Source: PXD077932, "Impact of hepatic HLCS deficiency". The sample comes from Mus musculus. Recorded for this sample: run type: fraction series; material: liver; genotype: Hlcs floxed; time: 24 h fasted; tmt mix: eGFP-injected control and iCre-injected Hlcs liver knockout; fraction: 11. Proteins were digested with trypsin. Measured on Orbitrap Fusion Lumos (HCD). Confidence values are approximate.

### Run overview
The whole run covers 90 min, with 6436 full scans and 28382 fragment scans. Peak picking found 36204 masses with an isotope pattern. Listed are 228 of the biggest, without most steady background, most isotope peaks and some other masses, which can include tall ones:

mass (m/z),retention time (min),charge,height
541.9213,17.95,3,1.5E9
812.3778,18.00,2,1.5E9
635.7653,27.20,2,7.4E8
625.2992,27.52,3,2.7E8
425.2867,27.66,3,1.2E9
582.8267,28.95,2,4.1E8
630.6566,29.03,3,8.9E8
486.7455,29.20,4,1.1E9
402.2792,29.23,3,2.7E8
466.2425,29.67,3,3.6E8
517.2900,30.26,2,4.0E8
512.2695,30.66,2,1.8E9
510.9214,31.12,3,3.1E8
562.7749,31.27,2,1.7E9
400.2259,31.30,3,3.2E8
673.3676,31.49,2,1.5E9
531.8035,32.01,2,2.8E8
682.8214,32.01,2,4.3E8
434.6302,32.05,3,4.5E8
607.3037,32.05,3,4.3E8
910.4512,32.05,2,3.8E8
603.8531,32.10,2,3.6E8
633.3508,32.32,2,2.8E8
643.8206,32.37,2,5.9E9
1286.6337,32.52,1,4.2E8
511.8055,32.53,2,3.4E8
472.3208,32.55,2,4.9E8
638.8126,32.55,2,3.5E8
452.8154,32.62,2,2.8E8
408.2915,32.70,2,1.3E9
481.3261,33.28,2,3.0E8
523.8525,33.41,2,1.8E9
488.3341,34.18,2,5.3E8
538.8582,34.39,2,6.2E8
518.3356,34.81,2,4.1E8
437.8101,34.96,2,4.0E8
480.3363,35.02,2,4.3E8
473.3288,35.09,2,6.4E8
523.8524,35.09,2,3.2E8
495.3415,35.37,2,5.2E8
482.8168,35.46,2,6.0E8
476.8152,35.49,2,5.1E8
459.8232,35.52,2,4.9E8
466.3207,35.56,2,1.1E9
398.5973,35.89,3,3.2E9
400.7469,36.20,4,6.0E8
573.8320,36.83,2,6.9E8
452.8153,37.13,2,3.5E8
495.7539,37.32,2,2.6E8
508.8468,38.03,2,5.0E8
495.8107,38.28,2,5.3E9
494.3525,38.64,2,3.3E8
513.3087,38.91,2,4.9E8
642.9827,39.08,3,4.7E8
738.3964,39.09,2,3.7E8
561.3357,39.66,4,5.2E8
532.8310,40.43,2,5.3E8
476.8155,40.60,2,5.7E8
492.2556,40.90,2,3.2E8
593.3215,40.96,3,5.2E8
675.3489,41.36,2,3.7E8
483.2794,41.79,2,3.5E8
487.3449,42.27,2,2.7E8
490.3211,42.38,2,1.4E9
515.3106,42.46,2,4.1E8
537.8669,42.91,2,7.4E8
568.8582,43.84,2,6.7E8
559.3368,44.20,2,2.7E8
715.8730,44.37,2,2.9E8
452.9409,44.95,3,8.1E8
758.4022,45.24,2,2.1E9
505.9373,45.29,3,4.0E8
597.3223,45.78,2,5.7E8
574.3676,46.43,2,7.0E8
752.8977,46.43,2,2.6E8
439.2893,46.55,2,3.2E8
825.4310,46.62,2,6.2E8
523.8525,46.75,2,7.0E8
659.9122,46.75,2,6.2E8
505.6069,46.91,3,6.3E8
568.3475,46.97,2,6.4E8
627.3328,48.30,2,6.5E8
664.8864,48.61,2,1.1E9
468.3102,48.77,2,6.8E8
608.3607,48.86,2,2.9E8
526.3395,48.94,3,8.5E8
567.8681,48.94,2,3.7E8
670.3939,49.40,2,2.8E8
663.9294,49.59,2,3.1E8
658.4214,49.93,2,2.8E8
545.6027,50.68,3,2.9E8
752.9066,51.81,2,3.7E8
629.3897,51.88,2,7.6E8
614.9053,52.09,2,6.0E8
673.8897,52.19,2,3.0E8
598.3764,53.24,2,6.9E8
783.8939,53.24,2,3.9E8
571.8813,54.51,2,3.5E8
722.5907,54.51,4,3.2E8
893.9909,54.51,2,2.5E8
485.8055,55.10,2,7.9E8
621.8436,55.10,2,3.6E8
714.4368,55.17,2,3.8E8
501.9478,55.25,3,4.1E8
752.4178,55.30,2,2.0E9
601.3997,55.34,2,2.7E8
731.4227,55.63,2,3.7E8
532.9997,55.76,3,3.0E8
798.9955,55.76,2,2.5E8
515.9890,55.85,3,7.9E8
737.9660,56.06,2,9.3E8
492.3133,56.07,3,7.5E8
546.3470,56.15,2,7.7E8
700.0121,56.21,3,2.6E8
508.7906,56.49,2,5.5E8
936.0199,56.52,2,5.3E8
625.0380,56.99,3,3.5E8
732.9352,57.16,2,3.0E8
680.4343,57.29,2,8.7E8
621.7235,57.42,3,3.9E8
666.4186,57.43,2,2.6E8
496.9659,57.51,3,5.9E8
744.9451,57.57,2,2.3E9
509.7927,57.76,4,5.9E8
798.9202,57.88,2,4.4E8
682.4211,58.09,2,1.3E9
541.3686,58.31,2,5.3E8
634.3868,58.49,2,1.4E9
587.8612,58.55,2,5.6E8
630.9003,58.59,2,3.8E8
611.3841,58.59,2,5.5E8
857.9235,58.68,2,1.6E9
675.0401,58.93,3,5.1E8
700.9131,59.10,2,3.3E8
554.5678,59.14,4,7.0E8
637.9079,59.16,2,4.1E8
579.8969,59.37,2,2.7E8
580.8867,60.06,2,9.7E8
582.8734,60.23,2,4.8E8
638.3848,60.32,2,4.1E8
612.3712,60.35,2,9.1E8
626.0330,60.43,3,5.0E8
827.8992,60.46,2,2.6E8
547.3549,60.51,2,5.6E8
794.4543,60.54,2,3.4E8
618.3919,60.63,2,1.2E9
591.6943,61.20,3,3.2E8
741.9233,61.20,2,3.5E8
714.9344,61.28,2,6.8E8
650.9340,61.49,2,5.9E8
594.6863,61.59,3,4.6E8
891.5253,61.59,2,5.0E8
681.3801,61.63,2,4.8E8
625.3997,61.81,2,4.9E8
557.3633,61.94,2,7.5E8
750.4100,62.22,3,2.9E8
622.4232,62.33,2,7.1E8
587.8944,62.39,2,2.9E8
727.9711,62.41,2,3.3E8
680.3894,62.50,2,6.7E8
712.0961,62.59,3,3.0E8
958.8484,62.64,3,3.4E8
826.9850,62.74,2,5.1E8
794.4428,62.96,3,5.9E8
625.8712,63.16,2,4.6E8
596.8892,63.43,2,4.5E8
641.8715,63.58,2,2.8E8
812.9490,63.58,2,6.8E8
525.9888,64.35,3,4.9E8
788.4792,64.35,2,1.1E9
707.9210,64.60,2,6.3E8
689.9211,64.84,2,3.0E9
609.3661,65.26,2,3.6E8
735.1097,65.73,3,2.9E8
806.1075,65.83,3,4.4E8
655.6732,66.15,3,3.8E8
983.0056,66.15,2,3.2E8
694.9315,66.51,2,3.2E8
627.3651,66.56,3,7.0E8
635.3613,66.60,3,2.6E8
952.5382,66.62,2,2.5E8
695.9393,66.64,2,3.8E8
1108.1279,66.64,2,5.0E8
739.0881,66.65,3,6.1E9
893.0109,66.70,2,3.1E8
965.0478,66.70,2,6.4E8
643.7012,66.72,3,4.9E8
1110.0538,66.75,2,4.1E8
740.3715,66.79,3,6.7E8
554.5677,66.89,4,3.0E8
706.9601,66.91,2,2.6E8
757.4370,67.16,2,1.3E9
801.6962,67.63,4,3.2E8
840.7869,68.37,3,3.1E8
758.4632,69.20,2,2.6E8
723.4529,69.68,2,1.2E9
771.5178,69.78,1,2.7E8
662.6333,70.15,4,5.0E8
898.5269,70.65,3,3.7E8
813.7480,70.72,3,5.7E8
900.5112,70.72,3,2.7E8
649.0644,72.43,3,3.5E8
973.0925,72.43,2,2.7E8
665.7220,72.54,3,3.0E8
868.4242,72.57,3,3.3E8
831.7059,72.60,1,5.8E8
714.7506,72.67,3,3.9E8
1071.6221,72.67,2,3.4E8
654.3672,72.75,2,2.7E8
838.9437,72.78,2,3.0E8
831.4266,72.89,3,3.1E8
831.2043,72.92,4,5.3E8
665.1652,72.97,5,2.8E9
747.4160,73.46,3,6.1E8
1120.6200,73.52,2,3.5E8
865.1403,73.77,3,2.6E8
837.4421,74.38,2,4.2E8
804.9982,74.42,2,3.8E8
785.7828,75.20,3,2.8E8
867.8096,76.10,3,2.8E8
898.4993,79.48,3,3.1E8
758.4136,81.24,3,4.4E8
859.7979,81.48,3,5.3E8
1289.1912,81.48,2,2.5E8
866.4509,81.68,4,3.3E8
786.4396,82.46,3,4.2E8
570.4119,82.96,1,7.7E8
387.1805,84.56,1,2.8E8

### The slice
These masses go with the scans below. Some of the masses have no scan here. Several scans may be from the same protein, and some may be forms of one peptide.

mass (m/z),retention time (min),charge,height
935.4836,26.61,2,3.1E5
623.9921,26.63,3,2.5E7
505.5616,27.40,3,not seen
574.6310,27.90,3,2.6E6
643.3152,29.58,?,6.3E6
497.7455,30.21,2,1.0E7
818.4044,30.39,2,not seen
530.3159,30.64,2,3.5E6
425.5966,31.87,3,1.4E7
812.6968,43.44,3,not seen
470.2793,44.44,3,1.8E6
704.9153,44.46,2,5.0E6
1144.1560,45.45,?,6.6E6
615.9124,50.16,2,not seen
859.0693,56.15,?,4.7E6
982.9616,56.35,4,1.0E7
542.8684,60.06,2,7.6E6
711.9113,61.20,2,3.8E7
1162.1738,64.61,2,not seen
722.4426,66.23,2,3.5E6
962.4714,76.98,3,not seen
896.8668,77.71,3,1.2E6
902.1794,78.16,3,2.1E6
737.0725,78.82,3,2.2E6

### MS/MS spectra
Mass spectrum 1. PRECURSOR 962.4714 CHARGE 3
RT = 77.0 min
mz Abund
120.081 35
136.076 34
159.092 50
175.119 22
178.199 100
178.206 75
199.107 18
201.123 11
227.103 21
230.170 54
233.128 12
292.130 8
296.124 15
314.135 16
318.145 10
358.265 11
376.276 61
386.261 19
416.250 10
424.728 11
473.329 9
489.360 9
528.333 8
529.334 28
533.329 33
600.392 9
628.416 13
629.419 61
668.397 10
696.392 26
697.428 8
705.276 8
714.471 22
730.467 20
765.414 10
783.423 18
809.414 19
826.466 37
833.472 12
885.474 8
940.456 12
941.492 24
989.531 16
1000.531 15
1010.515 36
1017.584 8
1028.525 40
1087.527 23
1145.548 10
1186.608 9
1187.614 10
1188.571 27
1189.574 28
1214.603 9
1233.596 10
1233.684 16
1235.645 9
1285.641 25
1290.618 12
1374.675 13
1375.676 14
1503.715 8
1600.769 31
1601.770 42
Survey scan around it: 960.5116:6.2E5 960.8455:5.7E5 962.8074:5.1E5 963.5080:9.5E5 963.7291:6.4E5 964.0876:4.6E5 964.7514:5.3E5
Potential peptides:
1. [+229.1629]-GVFYSTGSWAPESVTFMYQTLER, 0.99
Protein: Phosphatidylinositol-glycan-specific phospholipase D (Gpld1, Q8VCU2)
Peak annotations:
immonium F	120.081
immonium Y	136.076
immonium W	159.092
y1	175.119
cleaved tag	230.170
int(PES-H2O)	296.124
int(PES)	314.135
a2	358.265
b2	386.261
b3	533.329
a4	668.397
b4	696.392
b5-H2O	765.414
b5	783.423
y6	809.414
y7	940.456
b7	941.492
a8	1000.531
b8-H2O	1010.515
b8	1028.525
y8	1087.527
a9	1186.608
a9 M+1	1187.614
y9	1188.571
y9 M+1	1189.574
b9	1214.603
b10	1285.641
y11	1374.675
y11 M+1	1375.676
y12	1503.715
y13	1600.769
y13 M+1	1601.770

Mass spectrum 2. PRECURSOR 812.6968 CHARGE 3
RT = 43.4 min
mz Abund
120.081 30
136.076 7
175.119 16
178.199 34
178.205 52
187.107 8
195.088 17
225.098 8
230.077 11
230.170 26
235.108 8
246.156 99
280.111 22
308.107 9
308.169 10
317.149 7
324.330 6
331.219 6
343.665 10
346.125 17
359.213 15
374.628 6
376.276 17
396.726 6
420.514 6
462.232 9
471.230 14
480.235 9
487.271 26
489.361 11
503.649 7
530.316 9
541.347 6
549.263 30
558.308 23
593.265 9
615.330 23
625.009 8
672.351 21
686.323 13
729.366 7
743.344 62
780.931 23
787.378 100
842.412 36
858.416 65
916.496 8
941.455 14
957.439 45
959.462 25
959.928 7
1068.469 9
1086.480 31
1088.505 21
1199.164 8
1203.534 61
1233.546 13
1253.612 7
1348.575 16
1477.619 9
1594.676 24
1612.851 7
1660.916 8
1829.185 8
Potential peptides:
1. [+229.1629]-EQAGGDATEN[+0.9840]FEDVGHSTDAR, 0.99
Protein: Cytochrome b5 (Cyb5a, P56395)
Peak annotations:
immonium F	120.081
y1	175.119
int(GH)	195.088
int(HS)	225.098
int(GGD)	230.077
cleaved tag	230.170
y2	246.156
a1	331.219
y6²⁺	343.665
int(TEN[+0.9840])	346.125
b1	359.213
y4	462.232
b2	487.271
a3	530.316
y5	549.263
b3	558.308
b4	615.330
b5	672.351
y6	686.323
y7	743.344
b6	787.378
y8	842.412
b7	858.416
b8-H2O	941.455
y9	957.439
b8	959.462
y10-H2O	1068.469
y10	1086.480
b9	1088.505
b10	1203.534
y11	1233.546
y12	1348.575
y13	1477.619
b13	1594.676

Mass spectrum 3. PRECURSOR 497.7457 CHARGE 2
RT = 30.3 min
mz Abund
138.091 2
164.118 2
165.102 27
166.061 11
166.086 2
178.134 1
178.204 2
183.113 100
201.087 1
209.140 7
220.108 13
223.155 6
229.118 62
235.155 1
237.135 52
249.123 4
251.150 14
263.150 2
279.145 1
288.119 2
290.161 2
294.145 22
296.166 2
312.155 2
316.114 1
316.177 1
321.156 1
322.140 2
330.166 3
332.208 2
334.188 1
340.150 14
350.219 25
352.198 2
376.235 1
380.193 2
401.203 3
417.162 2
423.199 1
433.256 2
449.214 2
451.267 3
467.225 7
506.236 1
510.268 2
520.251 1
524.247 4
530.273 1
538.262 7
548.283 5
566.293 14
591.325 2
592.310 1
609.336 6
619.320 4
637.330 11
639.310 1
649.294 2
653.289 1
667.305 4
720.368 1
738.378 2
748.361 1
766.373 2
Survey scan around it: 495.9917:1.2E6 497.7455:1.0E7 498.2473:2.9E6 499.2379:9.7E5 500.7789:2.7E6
Potential peptides:
1. [+42.0106]-SVLGEYER, 0.25
2. another sequence or form, 0.75
Protein: Serine/threonine-protein kinase Nek9 (Nek9, Q8K1R7), if the peptide is right
Peak annotations:
b2	229.118
y3-H2O	449.214
y3	467.225
y5	653.289
y6-H2O	748.361
y6	766.373

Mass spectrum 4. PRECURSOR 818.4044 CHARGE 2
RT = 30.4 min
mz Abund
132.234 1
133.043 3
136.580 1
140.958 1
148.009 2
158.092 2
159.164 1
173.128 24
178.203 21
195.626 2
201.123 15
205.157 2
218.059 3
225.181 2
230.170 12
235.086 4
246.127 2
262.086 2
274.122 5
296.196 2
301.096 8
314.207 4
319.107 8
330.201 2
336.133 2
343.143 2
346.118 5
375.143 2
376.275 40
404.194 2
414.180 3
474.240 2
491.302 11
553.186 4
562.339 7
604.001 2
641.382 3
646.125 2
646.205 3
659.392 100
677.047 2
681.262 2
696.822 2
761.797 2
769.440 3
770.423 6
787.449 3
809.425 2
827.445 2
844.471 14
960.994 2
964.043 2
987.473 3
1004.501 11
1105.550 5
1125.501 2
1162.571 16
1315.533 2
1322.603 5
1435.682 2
Potential peptides:
1. TVLC[+57.0215]GTC[+57.0215]GQPADK[+229.1629], 0.99
Protein: Prelamin-A/C (Lmna, P48678)
Peak annotations:
immonium C(cam)	133.043
a2	173.128
b2	201.123
int(C[+57.0215]G)	218.059
cleaved tag	230.170
int(LC[+57.0215]-CO)	246.127
int(TC[+57.0215])	262.086
int(LC[+57.0215])	274.122
b3-H2O	296.196
int(C[+57.0215]GT-H2O)	301.096
b3	314.207
int(C[+57.0215]GT)	319.107
int(C[+57.0215]GQ)	346.118
y1	376.275
b4	474.240
y2	491.302
y3	562.339
y4-H2O	641.382
y4	659.392
y5-H2O	769.440
y5-NH3	770.423
y5	787.449
y6-NH3	827.445
y6	844.471
y7-NH3	987.473
y7	1004.501
y8	1105.550
y9	1162.571
y10	1322.603
y11	1435.682

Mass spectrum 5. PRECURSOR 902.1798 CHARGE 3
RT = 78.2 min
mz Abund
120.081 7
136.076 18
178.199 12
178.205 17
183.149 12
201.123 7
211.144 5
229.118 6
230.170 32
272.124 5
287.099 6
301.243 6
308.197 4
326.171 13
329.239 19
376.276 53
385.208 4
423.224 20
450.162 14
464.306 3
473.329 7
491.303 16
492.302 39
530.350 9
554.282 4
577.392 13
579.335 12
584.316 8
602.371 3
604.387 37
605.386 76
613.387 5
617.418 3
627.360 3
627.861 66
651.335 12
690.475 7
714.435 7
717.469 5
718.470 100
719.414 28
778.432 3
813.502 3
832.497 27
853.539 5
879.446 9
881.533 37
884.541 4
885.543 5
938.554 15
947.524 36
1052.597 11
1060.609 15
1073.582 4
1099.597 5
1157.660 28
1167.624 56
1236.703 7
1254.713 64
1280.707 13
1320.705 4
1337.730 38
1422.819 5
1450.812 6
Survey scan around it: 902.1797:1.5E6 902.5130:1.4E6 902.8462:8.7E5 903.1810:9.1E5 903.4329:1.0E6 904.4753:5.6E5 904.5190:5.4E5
Potential peptides:
1. [+229.1629]-VYIIYGNDLGLPPIDLDLDK[+229.1629], 0.99
Protein: Phosphatidylinositol-glycan-specific phospholipase D (Gpld1, Q8VCU2)
Peak annotations:
immonium Y	136.076
int(LP-CO)	183.149
int(DL-CO)	201.123
int(LP)	211.144
int(DL)	229.118
cleaved tag	230.170
int(GND)	287.099
a1	301.243
int(LPP)	308.197
int(PID)	326.171
b1	329.239
y1	376.276
int(PPID)	423.224
int(YGND)	450.162
a2	464.306
y2	491.303
b2	492.302
int(PIDLD)	554.282
a3	577.392
y8²⁺	579.335
y3	604.387
b3	605.386
y9²⁺	627.861
int(PPIDLD)	651.335
a4	690.475
b4	718.470
y4	719.414
y5	832.497
a5	853.539
b5	881.533
b6	938.554
y6	947.524
b7	1052.597
y7	1060.609
y8	1157.660
b8	1167.624
y9-H2O	1236.703
y9	1254.713
b9	1280.707
b10-NH3	1320.705
b10	1337.730
a11	1422.819
b11	1450.812

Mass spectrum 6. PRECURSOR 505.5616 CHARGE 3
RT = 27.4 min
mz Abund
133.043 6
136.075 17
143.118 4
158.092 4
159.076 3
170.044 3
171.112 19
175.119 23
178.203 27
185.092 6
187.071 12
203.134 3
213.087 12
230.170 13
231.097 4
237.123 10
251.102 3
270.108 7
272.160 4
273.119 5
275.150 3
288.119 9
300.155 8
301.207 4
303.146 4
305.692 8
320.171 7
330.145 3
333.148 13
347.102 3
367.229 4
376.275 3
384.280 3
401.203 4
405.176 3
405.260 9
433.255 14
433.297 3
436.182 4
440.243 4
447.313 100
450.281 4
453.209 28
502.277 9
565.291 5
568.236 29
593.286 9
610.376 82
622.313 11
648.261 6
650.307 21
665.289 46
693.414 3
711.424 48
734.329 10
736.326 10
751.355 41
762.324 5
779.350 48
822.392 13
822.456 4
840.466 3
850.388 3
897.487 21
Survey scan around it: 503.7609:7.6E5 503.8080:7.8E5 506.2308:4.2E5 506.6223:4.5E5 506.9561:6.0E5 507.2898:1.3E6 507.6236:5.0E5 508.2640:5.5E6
Potential peptides:
1. RYIC[+57.0215]GEAPDYDR, 0.99
Protein: Glutathione S-transferase Mu 5 (Gstm5, P48774)
Peak annotations:
immonium C(cam)	133.043
immonium Y	136.075
y1-NH3	158.092
y1	175.119
y2-NH3	273.119
b2-NH3	303.146
b2	320.171
y5²⁺	333.148
int(C[+57.0215]GE)	347.102
a3	405.260
b3	433.255
y3-NH3	436.182
y3	453.209
a4	565.291
y4	568.236
b4	593.286
a5	622.313
y5-NH3	648.261
b5	650.307
y5	665.289
y6	736.326
a6	751.355
b6-NH3	762.324
b6	779.350
a7	822.392
b7	850.388

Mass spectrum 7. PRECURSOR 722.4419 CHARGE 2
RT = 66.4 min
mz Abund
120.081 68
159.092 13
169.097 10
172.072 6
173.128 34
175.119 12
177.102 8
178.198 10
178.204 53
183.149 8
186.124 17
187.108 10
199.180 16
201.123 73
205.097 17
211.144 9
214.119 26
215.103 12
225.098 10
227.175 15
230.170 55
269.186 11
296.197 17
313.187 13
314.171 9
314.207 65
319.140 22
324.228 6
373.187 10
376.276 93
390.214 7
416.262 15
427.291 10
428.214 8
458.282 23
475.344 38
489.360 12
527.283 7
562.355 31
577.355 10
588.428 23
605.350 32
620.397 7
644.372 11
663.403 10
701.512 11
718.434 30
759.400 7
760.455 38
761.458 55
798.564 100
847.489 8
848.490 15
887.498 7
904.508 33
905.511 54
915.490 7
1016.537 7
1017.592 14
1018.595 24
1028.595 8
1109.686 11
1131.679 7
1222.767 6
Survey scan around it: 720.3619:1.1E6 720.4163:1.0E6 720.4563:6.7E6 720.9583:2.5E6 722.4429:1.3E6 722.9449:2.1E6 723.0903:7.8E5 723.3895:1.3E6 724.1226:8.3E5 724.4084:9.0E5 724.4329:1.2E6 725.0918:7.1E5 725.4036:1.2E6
Potential peptides:
1. SLLLIGSPTWK[+229.1629], 0.99
Protein: Phosphatidylinositol-glycan-specific phospholipase D (Gpld1, Q8VCU2)
Peak annotations:
immonium W	159.092
a2	173.128
b2	201.123
cleaved tag	230.170
b3-H2O	296.197
b3	314.207
y1	376.276
b4	427.291
y2	562.355
y3	663.403
y4	760.455
y5	847.489
y6	904.508
y7	1017.592

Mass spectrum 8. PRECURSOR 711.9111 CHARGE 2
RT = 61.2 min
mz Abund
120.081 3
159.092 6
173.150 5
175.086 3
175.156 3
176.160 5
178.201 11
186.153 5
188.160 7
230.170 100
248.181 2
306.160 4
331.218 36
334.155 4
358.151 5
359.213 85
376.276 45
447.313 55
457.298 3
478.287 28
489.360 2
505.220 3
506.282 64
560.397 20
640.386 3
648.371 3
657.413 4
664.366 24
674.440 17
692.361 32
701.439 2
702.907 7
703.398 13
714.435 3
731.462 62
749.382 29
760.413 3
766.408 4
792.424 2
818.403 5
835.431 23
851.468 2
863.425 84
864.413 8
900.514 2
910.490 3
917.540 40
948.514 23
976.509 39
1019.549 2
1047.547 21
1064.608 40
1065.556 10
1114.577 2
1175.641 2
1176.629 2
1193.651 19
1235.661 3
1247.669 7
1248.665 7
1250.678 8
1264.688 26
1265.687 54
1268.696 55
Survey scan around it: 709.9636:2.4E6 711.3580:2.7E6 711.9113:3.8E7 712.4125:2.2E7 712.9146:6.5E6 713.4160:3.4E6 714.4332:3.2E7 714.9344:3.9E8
Potential peptides:
1. [+229.1629]-EFWGNIAK[+229.1629], 0.99
Protein: Acetyl-coenzyme A synthetase, cytoplasmic (Acss2, Q9QXG4)
Peak annotations:
immonium F	120.081
immonium W	159.092
cleaved tag	230.170
int(FW-CO)	306.160
a1	331.218
int(FW)	334.155
int(WGN)	358.151
b1	359.213
y1	376.276
y2	447.313
a2	478.287
int(FWGN)	505.220
b2	506.282
y3	560.397
y4-NH3	657.413
a3	664.366
y4	674.440
b3	692.361
prec-H2O²⁺	702.907
prec-NH3²⁺	703.398
y5-NH3	714.435
y5	731.462
b4	749.382
a5	835.431
b5	863.425
y6-NH3	900.514
y6	917.540
a6	948.514
b6	976.509
a7	1019.549
b7	1047.547
y7	1064.608

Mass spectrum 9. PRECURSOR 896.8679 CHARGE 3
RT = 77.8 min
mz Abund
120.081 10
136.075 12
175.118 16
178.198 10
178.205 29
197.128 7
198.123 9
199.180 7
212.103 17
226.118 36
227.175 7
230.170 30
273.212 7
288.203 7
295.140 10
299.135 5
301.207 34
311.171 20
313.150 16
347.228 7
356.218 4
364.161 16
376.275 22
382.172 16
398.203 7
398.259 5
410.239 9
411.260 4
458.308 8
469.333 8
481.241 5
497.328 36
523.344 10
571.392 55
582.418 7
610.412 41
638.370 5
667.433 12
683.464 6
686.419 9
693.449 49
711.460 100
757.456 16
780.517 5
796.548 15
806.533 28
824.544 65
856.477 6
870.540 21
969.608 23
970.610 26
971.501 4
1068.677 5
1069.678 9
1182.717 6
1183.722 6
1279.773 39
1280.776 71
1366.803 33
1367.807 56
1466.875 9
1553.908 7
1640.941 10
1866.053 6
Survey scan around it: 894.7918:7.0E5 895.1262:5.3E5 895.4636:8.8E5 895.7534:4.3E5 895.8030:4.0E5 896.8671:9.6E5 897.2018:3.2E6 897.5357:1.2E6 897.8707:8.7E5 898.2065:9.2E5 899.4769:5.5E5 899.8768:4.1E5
Potential peptides:
1. [+229.1629]-APVITIPQSSVSPNVVIADLGLIR, 0.99
Protein: Intermembrane lipid transfer protein VPS13C (Vps13c, Q8BX70)
Peak annotations:
y1	175.118
int(PV)	197.128
int(PQ-CO)	198.123
int(LI-CO)	199.180
int(PN)	212.103
int(PQ)	226.118
int(LI)	227.175
cleaved tag	230.170
a1	273.212
y2	288.203
int(PQS-H2O)	295.140
int(SPN)	299.135
b1	301.207
int(PNV)	311.171
int(PQS)	313.150
int(VSPN)	398.203
b2	398.259
int(PNVV)	410.239
int(PVIT)	411.260
y4	458.308
a3	469.333
b3	497.328
y5	571.392
a4	582.418
b4	610.412
a5	683.464
y6	686.419
b5-H2O	693.449
b5	711.460
y7	757.456
a6	796.548
b6-H2O	806.533
b6	824.544
y8	870.540
y9	969.608
y9 M+1	970.610
y10	1068.677
y11	1182.717
y11 M+1	1183.722
y12	1279.773
y13	1366.803
y13 M+1	1367.807

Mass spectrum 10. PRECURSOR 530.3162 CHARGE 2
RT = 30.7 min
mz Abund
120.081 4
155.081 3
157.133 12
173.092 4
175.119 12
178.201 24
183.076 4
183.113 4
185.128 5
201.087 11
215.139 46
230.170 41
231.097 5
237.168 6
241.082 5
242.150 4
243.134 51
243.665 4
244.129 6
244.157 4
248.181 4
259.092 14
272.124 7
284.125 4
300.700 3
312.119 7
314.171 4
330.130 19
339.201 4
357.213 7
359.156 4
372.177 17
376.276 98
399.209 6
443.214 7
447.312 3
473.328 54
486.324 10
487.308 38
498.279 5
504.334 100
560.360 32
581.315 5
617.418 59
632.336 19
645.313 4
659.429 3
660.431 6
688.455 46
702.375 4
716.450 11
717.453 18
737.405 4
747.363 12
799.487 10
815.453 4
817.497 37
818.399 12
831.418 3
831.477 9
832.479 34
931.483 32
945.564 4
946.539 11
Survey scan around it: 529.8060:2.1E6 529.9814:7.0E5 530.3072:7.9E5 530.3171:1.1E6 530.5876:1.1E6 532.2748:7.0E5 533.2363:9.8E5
Potential peptides:
1. IEEALQK[+229.1629], 0.50
2. LEEALQK[+229.1629], 0.50
Mass alone cannot separate the I and L versions.
Protein: Intermembrane lipid transfer protein VPS13C (Vps13c, Q8BX70) (or a close relative)
Peak annotations (first sequence):
int(AL-CO)	157.133
int(EA-CO)	173.092
int(EA-H2O)	183.076
int(AL)	185.128
int(EA)	201.087
a2	215.139
cleaved tag	230.170
int(EE-CO)	231.097
int(EE-H2O)	241.082
int(LQ)	242.150
b2	243.134
int(EE)	259.092
int(EEA-H2O)	312.119
int(EAL)	314.171
int(EEA)	330.130
b3	372.177
y1	376.276
b4	443.214
y2-H2O	486.324
y2-NH3	487.308
y2	504.334
y3	617.418
y4	688.455
y5-H2O	799.487
y5	817.497
y6	946.539

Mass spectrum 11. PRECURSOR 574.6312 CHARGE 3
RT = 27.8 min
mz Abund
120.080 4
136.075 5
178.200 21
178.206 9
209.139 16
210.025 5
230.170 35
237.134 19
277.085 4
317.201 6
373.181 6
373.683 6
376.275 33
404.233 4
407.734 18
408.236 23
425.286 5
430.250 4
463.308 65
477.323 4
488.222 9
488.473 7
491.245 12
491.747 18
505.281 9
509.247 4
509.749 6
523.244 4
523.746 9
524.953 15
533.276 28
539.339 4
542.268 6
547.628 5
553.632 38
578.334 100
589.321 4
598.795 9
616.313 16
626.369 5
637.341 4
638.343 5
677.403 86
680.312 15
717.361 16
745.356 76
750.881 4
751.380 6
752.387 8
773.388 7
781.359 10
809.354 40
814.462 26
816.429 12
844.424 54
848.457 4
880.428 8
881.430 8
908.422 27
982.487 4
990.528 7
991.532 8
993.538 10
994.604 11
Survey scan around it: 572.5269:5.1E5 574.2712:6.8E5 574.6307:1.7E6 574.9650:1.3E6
Potential peptides:
1. [+229.1629]-SSEM[+15.9949]EVHVDSK[+229.1629], 0.99
Protein: Phosphatase and actin regulator 4 (Phactr4, Q501J7)
Peak annotations:
int(VH-CO)	209.139
cleaved tag	230.170
int(VH)	237.134
int(EM[+15.9949])	277.085
b1	317.201
y1	376.275
b2	404.233
y5²⁺	407.734
y2	463.308
a3	505.281
b7²⁺	523.244
b3	533.276
y3	578.334
b4-CH4SO	616.313
y4	677.403
b4	680.312
b5-CH4SO	745.356
a5	781.359
b5	809.354
y5	814.462
b6-CH4SO	844.424
a6	880.428
a6 M+1	881.430
b6	908.422

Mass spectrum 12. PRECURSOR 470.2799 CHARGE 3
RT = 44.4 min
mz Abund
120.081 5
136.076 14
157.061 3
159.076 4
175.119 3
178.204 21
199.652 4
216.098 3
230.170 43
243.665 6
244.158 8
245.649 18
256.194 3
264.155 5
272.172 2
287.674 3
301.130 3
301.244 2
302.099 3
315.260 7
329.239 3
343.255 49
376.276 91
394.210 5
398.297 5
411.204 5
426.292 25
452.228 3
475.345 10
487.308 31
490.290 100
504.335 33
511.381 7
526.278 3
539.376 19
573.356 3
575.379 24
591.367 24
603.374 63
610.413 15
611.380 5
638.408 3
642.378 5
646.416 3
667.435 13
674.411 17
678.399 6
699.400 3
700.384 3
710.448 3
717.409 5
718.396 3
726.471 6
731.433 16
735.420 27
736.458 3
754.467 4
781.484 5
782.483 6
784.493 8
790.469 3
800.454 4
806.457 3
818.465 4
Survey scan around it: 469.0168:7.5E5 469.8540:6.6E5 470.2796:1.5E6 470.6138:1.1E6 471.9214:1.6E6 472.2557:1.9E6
Potential peptides:
1. [+229.1629]-LM[+15.9949]LAGSSQK[+229.1629], 0.99
Protein: Phosphatidylinositol-glycan-specific phospholipase D (Gpld1, Q8VCU2)
Peak annotations:
int(SQ)	216.098
cleaved tag	230.170
y2-NH3²⁺	244.158
y3-NH3²⁺	287.674
a1	315.260
b1	343.255
y1	376.276
b2-CH4SO	426.292
y2-NH3	487.308
b2	490.290
y2	504.335
b3-CH4SO	539.376
y3-H2O	573.356
a3	575.379
y3	591.367
b3	603.374
b4-CH4SO	610.413
a4	646.416
b5-CH4SO	667.435
b4	674.411
y4	678.399
y5-H2O	717.409
y5-NH3	718.396
b5	731.433
y5	735.420
b6-CH4SO	754.467
a6	790.469
b6-H2O	800.454
y6	806.457
b6	818.465

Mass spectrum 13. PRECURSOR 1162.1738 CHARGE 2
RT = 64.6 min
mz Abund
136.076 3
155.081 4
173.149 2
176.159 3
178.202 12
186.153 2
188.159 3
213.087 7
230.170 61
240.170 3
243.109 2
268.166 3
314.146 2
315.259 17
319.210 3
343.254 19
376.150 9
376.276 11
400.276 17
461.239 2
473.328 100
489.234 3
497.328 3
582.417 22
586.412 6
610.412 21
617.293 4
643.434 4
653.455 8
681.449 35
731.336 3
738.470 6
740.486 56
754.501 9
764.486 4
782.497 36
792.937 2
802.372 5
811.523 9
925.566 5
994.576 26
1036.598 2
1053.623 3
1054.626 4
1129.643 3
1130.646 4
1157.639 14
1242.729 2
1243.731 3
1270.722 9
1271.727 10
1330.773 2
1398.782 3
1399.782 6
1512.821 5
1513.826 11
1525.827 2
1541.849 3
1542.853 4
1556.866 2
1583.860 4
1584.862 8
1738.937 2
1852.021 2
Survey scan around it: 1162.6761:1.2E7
Potential peptides:
1. [+229.1629]-IGPIATPDYIQNAPGLPK[+229.1629], 0.99
Protein: Acetyl-coenzyme A synthetase, cytoplasmic (Acss2, Q9QXG4)
Peak annotations:
immonium Y	136.076
int(GP)	155.081
int(PD)	213.087
cleaved tag	230.170
int(QN)	243.109
int(GPI)	268.166
int(QNA)	314.146
a1	315.259
b1	343.254
int(PDY)	376.150
y1	376.276
b2	400.276
y2	473.328
int(PDYI)	489.234
b3	497.328
a4	582.417
y3	586.412
b4	610.412
int(PDYIQ)	617.293
y4	643.434
a5	653.455
b5	681.449
int(PDYIQN)	731.336
y5	740.486
a6	754.501
b6-H2O	764.486
b6	782.497
y6	811.523
y7	925.566
b8	994.576
y8-NH3	1036.598
y8	1053.623
y8 M+1	1054.626
a9	1129.643
a9 M+1	1130.646
b9	1157.639
a10	1242.729
a10 M+1	1243.731
b10	1270.722
b10 M+1	1271.727
b11	1398.782
b12	1512.821
y12	1541.849
y12 M+1	1542.853
b13	1583.860

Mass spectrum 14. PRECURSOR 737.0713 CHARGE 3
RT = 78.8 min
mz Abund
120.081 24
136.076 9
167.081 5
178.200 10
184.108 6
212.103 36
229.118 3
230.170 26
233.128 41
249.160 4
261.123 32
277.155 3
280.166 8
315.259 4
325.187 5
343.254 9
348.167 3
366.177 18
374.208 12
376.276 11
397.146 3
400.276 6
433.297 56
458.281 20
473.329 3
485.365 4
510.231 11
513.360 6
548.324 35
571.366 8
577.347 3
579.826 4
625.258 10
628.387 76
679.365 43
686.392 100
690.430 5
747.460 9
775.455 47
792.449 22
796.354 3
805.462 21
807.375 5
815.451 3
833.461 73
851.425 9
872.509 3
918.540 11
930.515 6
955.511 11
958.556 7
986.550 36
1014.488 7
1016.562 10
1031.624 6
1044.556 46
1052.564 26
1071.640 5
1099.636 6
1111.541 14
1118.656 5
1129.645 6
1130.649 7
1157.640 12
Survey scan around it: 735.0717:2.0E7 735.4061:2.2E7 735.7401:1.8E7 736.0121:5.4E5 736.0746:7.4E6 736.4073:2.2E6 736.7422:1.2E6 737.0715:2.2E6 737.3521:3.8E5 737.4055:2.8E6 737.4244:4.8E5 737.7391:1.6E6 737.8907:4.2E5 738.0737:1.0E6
Potential peptides:
1. [+229.1629]-LDLDFPNLPYLMDGK[+229.1629], 0.99
Protein: Glutathione S-transferase Mu 5 (Gstm5, P48774)
Peak annotations:
immonium F	120.081
immonium Y	136.076
int(PN-CO)	184.108
int(PN)	212.103
int(DL)	229.118
cleaved tag	230.170
int(PY-CO)	233.128
int(YL-CO)	249.160
int(PY)	261.123
int(YL)	277.155
a1	315.259
int(PNL)	325.187
b1	343.254
int(LPY)	374.208
y1	376.276
y2	433.297
b2	458.281
y3	548.324
b3	571.366
y4	679.365
b4	686.392
y5	792.449
a5	805.462
b5-H2O	815.451
b5	833.461
b6	930.515
y6	955.511
a7	1016.562
b7	1044.556
y7	1052.564
a8	1129.645
a8 M+1	1130.649
b8	1157.640

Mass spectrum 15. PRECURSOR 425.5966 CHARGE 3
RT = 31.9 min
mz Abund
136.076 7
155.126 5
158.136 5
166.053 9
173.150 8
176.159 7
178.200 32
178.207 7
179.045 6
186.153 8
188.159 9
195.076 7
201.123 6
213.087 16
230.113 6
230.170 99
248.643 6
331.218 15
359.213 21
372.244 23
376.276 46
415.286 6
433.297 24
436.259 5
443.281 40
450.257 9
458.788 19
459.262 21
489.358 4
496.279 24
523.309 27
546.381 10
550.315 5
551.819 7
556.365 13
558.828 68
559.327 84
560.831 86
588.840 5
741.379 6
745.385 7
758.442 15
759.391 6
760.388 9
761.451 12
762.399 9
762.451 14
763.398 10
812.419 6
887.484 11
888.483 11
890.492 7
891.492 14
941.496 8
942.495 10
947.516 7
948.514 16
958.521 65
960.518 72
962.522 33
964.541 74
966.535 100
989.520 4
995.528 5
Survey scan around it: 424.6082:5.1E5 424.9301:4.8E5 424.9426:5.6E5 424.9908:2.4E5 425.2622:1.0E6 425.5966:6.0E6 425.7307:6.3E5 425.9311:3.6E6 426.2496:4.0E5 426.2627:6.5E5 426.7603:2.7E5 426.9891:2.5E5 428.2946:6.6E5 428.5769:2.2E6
Potential peptides: no confident match

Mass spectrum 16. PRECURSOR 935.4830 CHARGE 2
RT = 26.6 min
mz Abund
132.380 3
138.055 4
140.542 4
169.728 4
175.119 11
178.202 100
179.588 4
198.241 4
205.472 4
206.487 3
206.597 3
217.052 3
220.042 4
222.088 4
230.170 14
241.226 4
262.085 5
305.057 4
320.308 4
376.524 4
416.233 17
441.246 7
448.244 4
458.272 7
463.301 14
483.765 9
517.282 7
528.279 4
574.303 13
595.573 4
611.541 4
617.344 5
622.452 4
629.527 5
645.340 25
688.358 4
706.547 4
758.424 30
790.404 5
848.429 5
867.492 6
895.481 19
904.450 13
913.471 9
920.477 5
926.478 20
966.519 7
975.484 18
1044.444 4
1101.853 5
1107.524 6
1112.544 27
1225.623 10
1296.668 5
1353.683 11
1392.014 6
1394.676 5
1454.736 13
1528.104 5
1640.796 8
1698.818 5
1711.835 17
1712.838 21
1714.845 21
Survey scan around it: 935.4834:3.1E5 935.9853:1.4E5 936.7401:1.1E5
Potential peptides:
1. [+229.1629]-GETGALHANTSGSPSVR, 0.99
Protein: Ubiquinone biosynthesis O-methyltransferase, mitochondrial (Coq3, Q8BMS4)
Peak annotations:
y1	175.119
cleaved tag	230.170
b2	416.233
y4-NH3	441.246
y4	458.272
b8²⁺	483.765
b3	517.282
y5-NH3	528.279
b4	574.303
a5	617.344
b5	645.340
b6	758.424
y8	790.404
b16²⁺	848.429
a7	867.492
b7	895.481
y9	904.450
prec-H2O²⁺	926.478
b8	966.519
y10	975.484
y11	1112.544
y12	1225.623
y13	1296.668
y14	1353.683
b13-H2O	1394.676
y15	1454.736

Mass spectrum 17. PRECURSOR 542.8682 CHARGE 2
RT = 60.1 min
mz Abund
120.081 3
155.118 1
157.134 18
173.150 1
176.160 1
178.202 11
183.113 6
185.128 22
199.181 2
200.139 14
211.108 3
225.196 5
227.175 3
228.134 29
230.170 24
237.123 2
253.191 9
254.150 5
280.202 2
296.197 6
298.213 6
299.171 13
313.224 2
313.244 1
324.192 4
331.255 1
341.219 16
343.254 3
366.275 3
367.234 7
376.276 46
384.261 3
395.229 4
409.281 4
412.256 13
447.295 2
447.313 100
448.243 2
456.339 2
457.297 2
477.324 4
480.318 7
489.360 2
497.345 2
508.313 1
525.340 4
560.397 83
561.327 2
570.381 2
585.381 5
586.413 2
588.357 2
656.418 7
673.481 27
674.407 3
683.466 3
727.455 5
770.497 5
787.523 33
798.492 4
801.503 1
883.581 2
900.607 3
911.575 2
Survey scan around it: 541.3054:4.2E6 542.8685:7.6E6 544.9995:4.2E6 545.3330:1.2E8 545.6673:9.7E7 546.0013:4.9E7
Potential peptides:
1. LAINLLAK[+229.1629], 0.99
Protein: Epidermal growth factor receptor kinase substrate 8-like protein 2 (Eps8l2, Q99K30)
Peak annotations:
a2	157.134
b2	185.128
int(LL-CO)	199.181
int(IN-CO)	200.139
int(LL)	227.175
int(IN)	228.134
cleaved tag	230.170
b3-H2O	280.202
b3	298.213
int(AIN)	299.171
int(INL)	341.219
y1	376.276
a4	384.261
b4-NH3	395.229
b4	412.256
y2	447.313
a5	497.345
b5-NH3	508.313
b5	525.340
y3	560.397
y4	673.481
y5-NH3	770.497
y5	787.523
y6-NH3	883.581
y6	900.607

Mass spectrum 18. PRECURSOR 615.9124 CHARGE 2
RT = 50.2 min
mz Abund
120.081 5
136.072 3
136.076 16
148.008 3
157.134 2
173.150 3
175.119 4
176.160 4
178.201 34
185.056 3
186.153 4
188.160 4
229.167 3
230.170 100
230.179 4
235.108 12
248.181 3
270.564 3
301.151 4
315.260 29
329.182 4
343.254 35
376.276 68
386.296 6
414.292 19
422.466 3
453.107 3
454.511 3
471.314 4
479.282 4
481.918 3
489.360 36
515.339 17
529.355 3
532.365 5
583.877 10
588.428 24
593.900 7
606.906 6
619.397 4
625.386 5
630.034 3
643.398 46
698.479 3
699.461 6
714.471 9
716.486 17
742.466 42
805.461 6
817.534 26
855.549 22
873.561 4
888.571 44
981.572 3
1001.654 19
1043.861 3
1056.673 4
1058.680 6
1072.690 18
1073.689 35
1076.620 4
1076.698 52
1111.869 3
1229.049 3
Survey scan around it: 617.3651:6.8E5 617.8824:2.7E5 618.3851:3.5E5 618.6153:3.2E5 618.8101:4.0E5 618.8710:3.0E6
Potential peptides:
1. [+229.1629]-LATQVIK[+229.1629], 0.99
Protein: Intermembrane lipid transfer protein VPS13C (Vps13c, Q8BX70)
Peak annotations:
cleaved tag	230.170
int(ATQ)	301.151
a1	315.260
int(TQV)	329.182
b1	343.254
y1	376.276
a2	386.296
b2	414.292
y2	489.360
b3	515.339
y3	588.428
prec-H2O²⁺	606.906
b4-H2O	625.386
b4	643.398
y4-H2O	698.479
y4-NH3	699.461
a5	714.471
y4	716.486
b5	742.466
y5	817.534
b6	855.549
y6	888.571

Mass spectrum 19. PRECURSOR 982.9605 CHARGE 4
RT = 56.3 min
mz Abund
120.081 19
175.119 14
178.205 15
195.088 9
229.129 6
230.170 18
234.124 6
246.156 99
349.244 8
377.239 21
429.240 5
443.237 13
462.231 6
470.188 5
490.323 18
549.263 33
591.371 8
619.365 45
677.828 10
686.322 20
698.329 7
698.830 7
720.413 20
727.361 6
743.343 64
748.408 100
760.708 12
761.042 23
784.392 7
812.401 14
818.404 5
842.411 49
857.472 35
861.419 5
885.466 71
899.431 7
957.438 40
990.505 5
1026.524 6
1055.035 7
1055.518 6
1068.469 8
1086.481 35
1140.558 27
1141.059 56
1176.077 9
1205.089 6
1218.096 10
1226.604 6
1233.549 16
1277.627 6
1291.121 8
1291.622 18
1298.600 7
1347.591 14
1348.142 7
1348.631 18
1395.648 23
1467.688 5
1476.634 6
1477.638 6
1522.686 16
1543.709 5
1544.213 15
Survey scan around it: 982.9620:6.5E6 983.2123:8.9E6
Potential peptides:
1. [+229.1629]-FLEEHPGGEEVLREQAGGDATENFEDVGHSTDAR picked at isotope +1, 0.90
Protein: Cytochrome b5 (Cyb5a, P56395)
Peak annotations:
immonium F	120.081
y1	175.119
int(GH)	195.088
y2-NH3	229.129
cleaved tag	230.170
y2	246.156
a1	349.244
b1	377.239
b5²⁺	443.237
y4	462.231
int(PGGEE)	470.188
b2	490.323
y5	549.263
a3	591.371
b3	619.365
b10²⁺	677.828
y6	686.322
a4	720.413
b11²⁺	727.361
y7	743.343
b4	748.408
b19³⁺	760.708
b19³⁺ M+1	761.042
b20³⁺	784.392
y8	842.411
a5	857.472
b5	885.466
y9	957.438
b15²⁺	990.505
y10-H2O	1068.469
y10	1086.481
b19²⁺	1140.558
b19²⁺ M+1	1141.059
b20²⁺	1176.077
b21-NH3²⁺	1218.096
b21²⁺	1226.604
y11	1233.549
b22²⁺	1291.121
b22²⁺ M+1	1291.622
y12	1347.591
b23²⁺	1348.142
y13	1476.634
y13 M+1	1477.638
b26²⁺	1543.709
b26²⁺ M+1	1544.213

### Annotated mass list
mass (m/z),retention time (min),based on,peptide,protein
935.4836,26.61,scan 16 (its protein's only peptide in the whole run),[+229.1629]-GETGALHANTSGSPSVR,Coq3 (rests on one peptide)
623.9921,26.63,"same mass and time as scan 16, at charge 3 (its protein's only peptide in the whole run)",[+229.1629]-GETGALHANTSGSPSVR,Coq3 (rests on one peptide)
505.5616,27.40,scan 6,RYIC[+57.0215]GEAPDYDR,Gstm5
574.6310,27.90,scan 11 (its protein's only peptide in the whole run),[+229.1629]-SSEM[+15.9949]EVHVDSK[+229.1629],Phactr4 (rests on one peptide)
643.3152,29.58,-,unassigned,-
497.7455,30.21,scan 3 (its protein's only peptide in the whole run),[+42.0106]-SVLGEYER (only a guess),"Nek9, if the peptide is right (rests on one peptide)"
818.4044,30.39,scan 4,TVLC[+57.0215]GTC[+57.0215]GQPADK[+229.1629],Lmna
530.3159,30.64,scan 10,IEEALQK[+229.1629] (I or L uncertain),Vps13c (or a close relative)
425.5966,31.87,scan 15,unassigned,-
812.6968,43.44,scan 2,[+229.1629]-EQAGGDATEN[+0.9840]FEDVGHSTDAR,Cyb5a
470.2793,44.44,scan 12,[+229.1629]-LM[+15.9949]LAGSSQK[+229.1629],Gpld1
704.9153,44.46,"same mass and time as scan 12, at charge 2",[+229.1629]-LM[+15.9949]LAGSSQK[+229.1629],Gpld1
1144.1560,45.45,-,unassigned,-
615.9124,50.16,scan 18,[+229.1629]-LATQVIK[+229.1629],Vps13c
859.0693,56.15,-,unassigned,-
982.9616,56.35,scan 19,[+229.1629]-FLEEHPGGEEVLREQAGGDATENFEDVGHSTDAR picked at isotope +1,Cyb5a
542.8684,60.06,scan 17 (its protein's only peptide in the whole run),LAINLLAK[+229.1629],Eps8l2 (rests on one peptide)
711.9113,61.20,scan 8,[+229.1629]-EFWGNIAK[+229.1629],Acss2
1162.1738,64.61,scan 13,[+229.1629]-IGPIATPDYIQNAPGLPK[+229.1629],Acss2
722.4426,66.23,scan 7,SLLLIGSPTWK[+229.1629],Gpld1
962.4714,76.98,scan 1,[+229.1629]-GVFYSTGSWAPESVTFMYQTLER,Gpld1
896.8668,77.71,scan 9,[+229.1629]-APVITIPQSSVSPNVVIADLGLIR,Vps13c
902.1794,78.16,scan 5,[+229.1629]-VYIIYGNDLGLPPIDLDLDK[+229.1629],Gpld1
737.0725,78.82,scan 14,[+229.1629]-LDLDFPNLPYLMDGK[+229.1629],Gstm5

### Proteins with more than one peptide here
- Scans 1, 5, 7 and 12: 4 peptides of Phosphatidylinositol-glycan-specific phospholipase D (Gpld1, Q8VCU2). These scans cover residues 326-348, 352-360, 416-435 and 593-603 of its 842 residues.
- Scans 2 and 19: 2 peptides of Cytochrome b5 (Cyb5a, P56395). These scans cover residues 40-73 of its 134 residues.
- Scans 6 and 14: 2 peptides of Glutathione S-transferase Mu 5 (Gstm5, P48774). These scans cover residues 35-46 and 56-70 of its 224 residues.
- Scans 8 and 13: 2 peptides of Acetyl-coenzyme A synthetase, cytoplasmic (Acss2, Q9QXG4). These scans cover residues 60-67 and 639-656 of its 701 residues.
- Scans 9, 10 and 18: 3 peptides of Intermembrane lipid transfer protein VPS13C (Vps13c, Q8BX70). These scans cover residues 118-124, 186-192 and 1759-1782 of its 3748 residues. 1 of the peptides could also come from a close relative.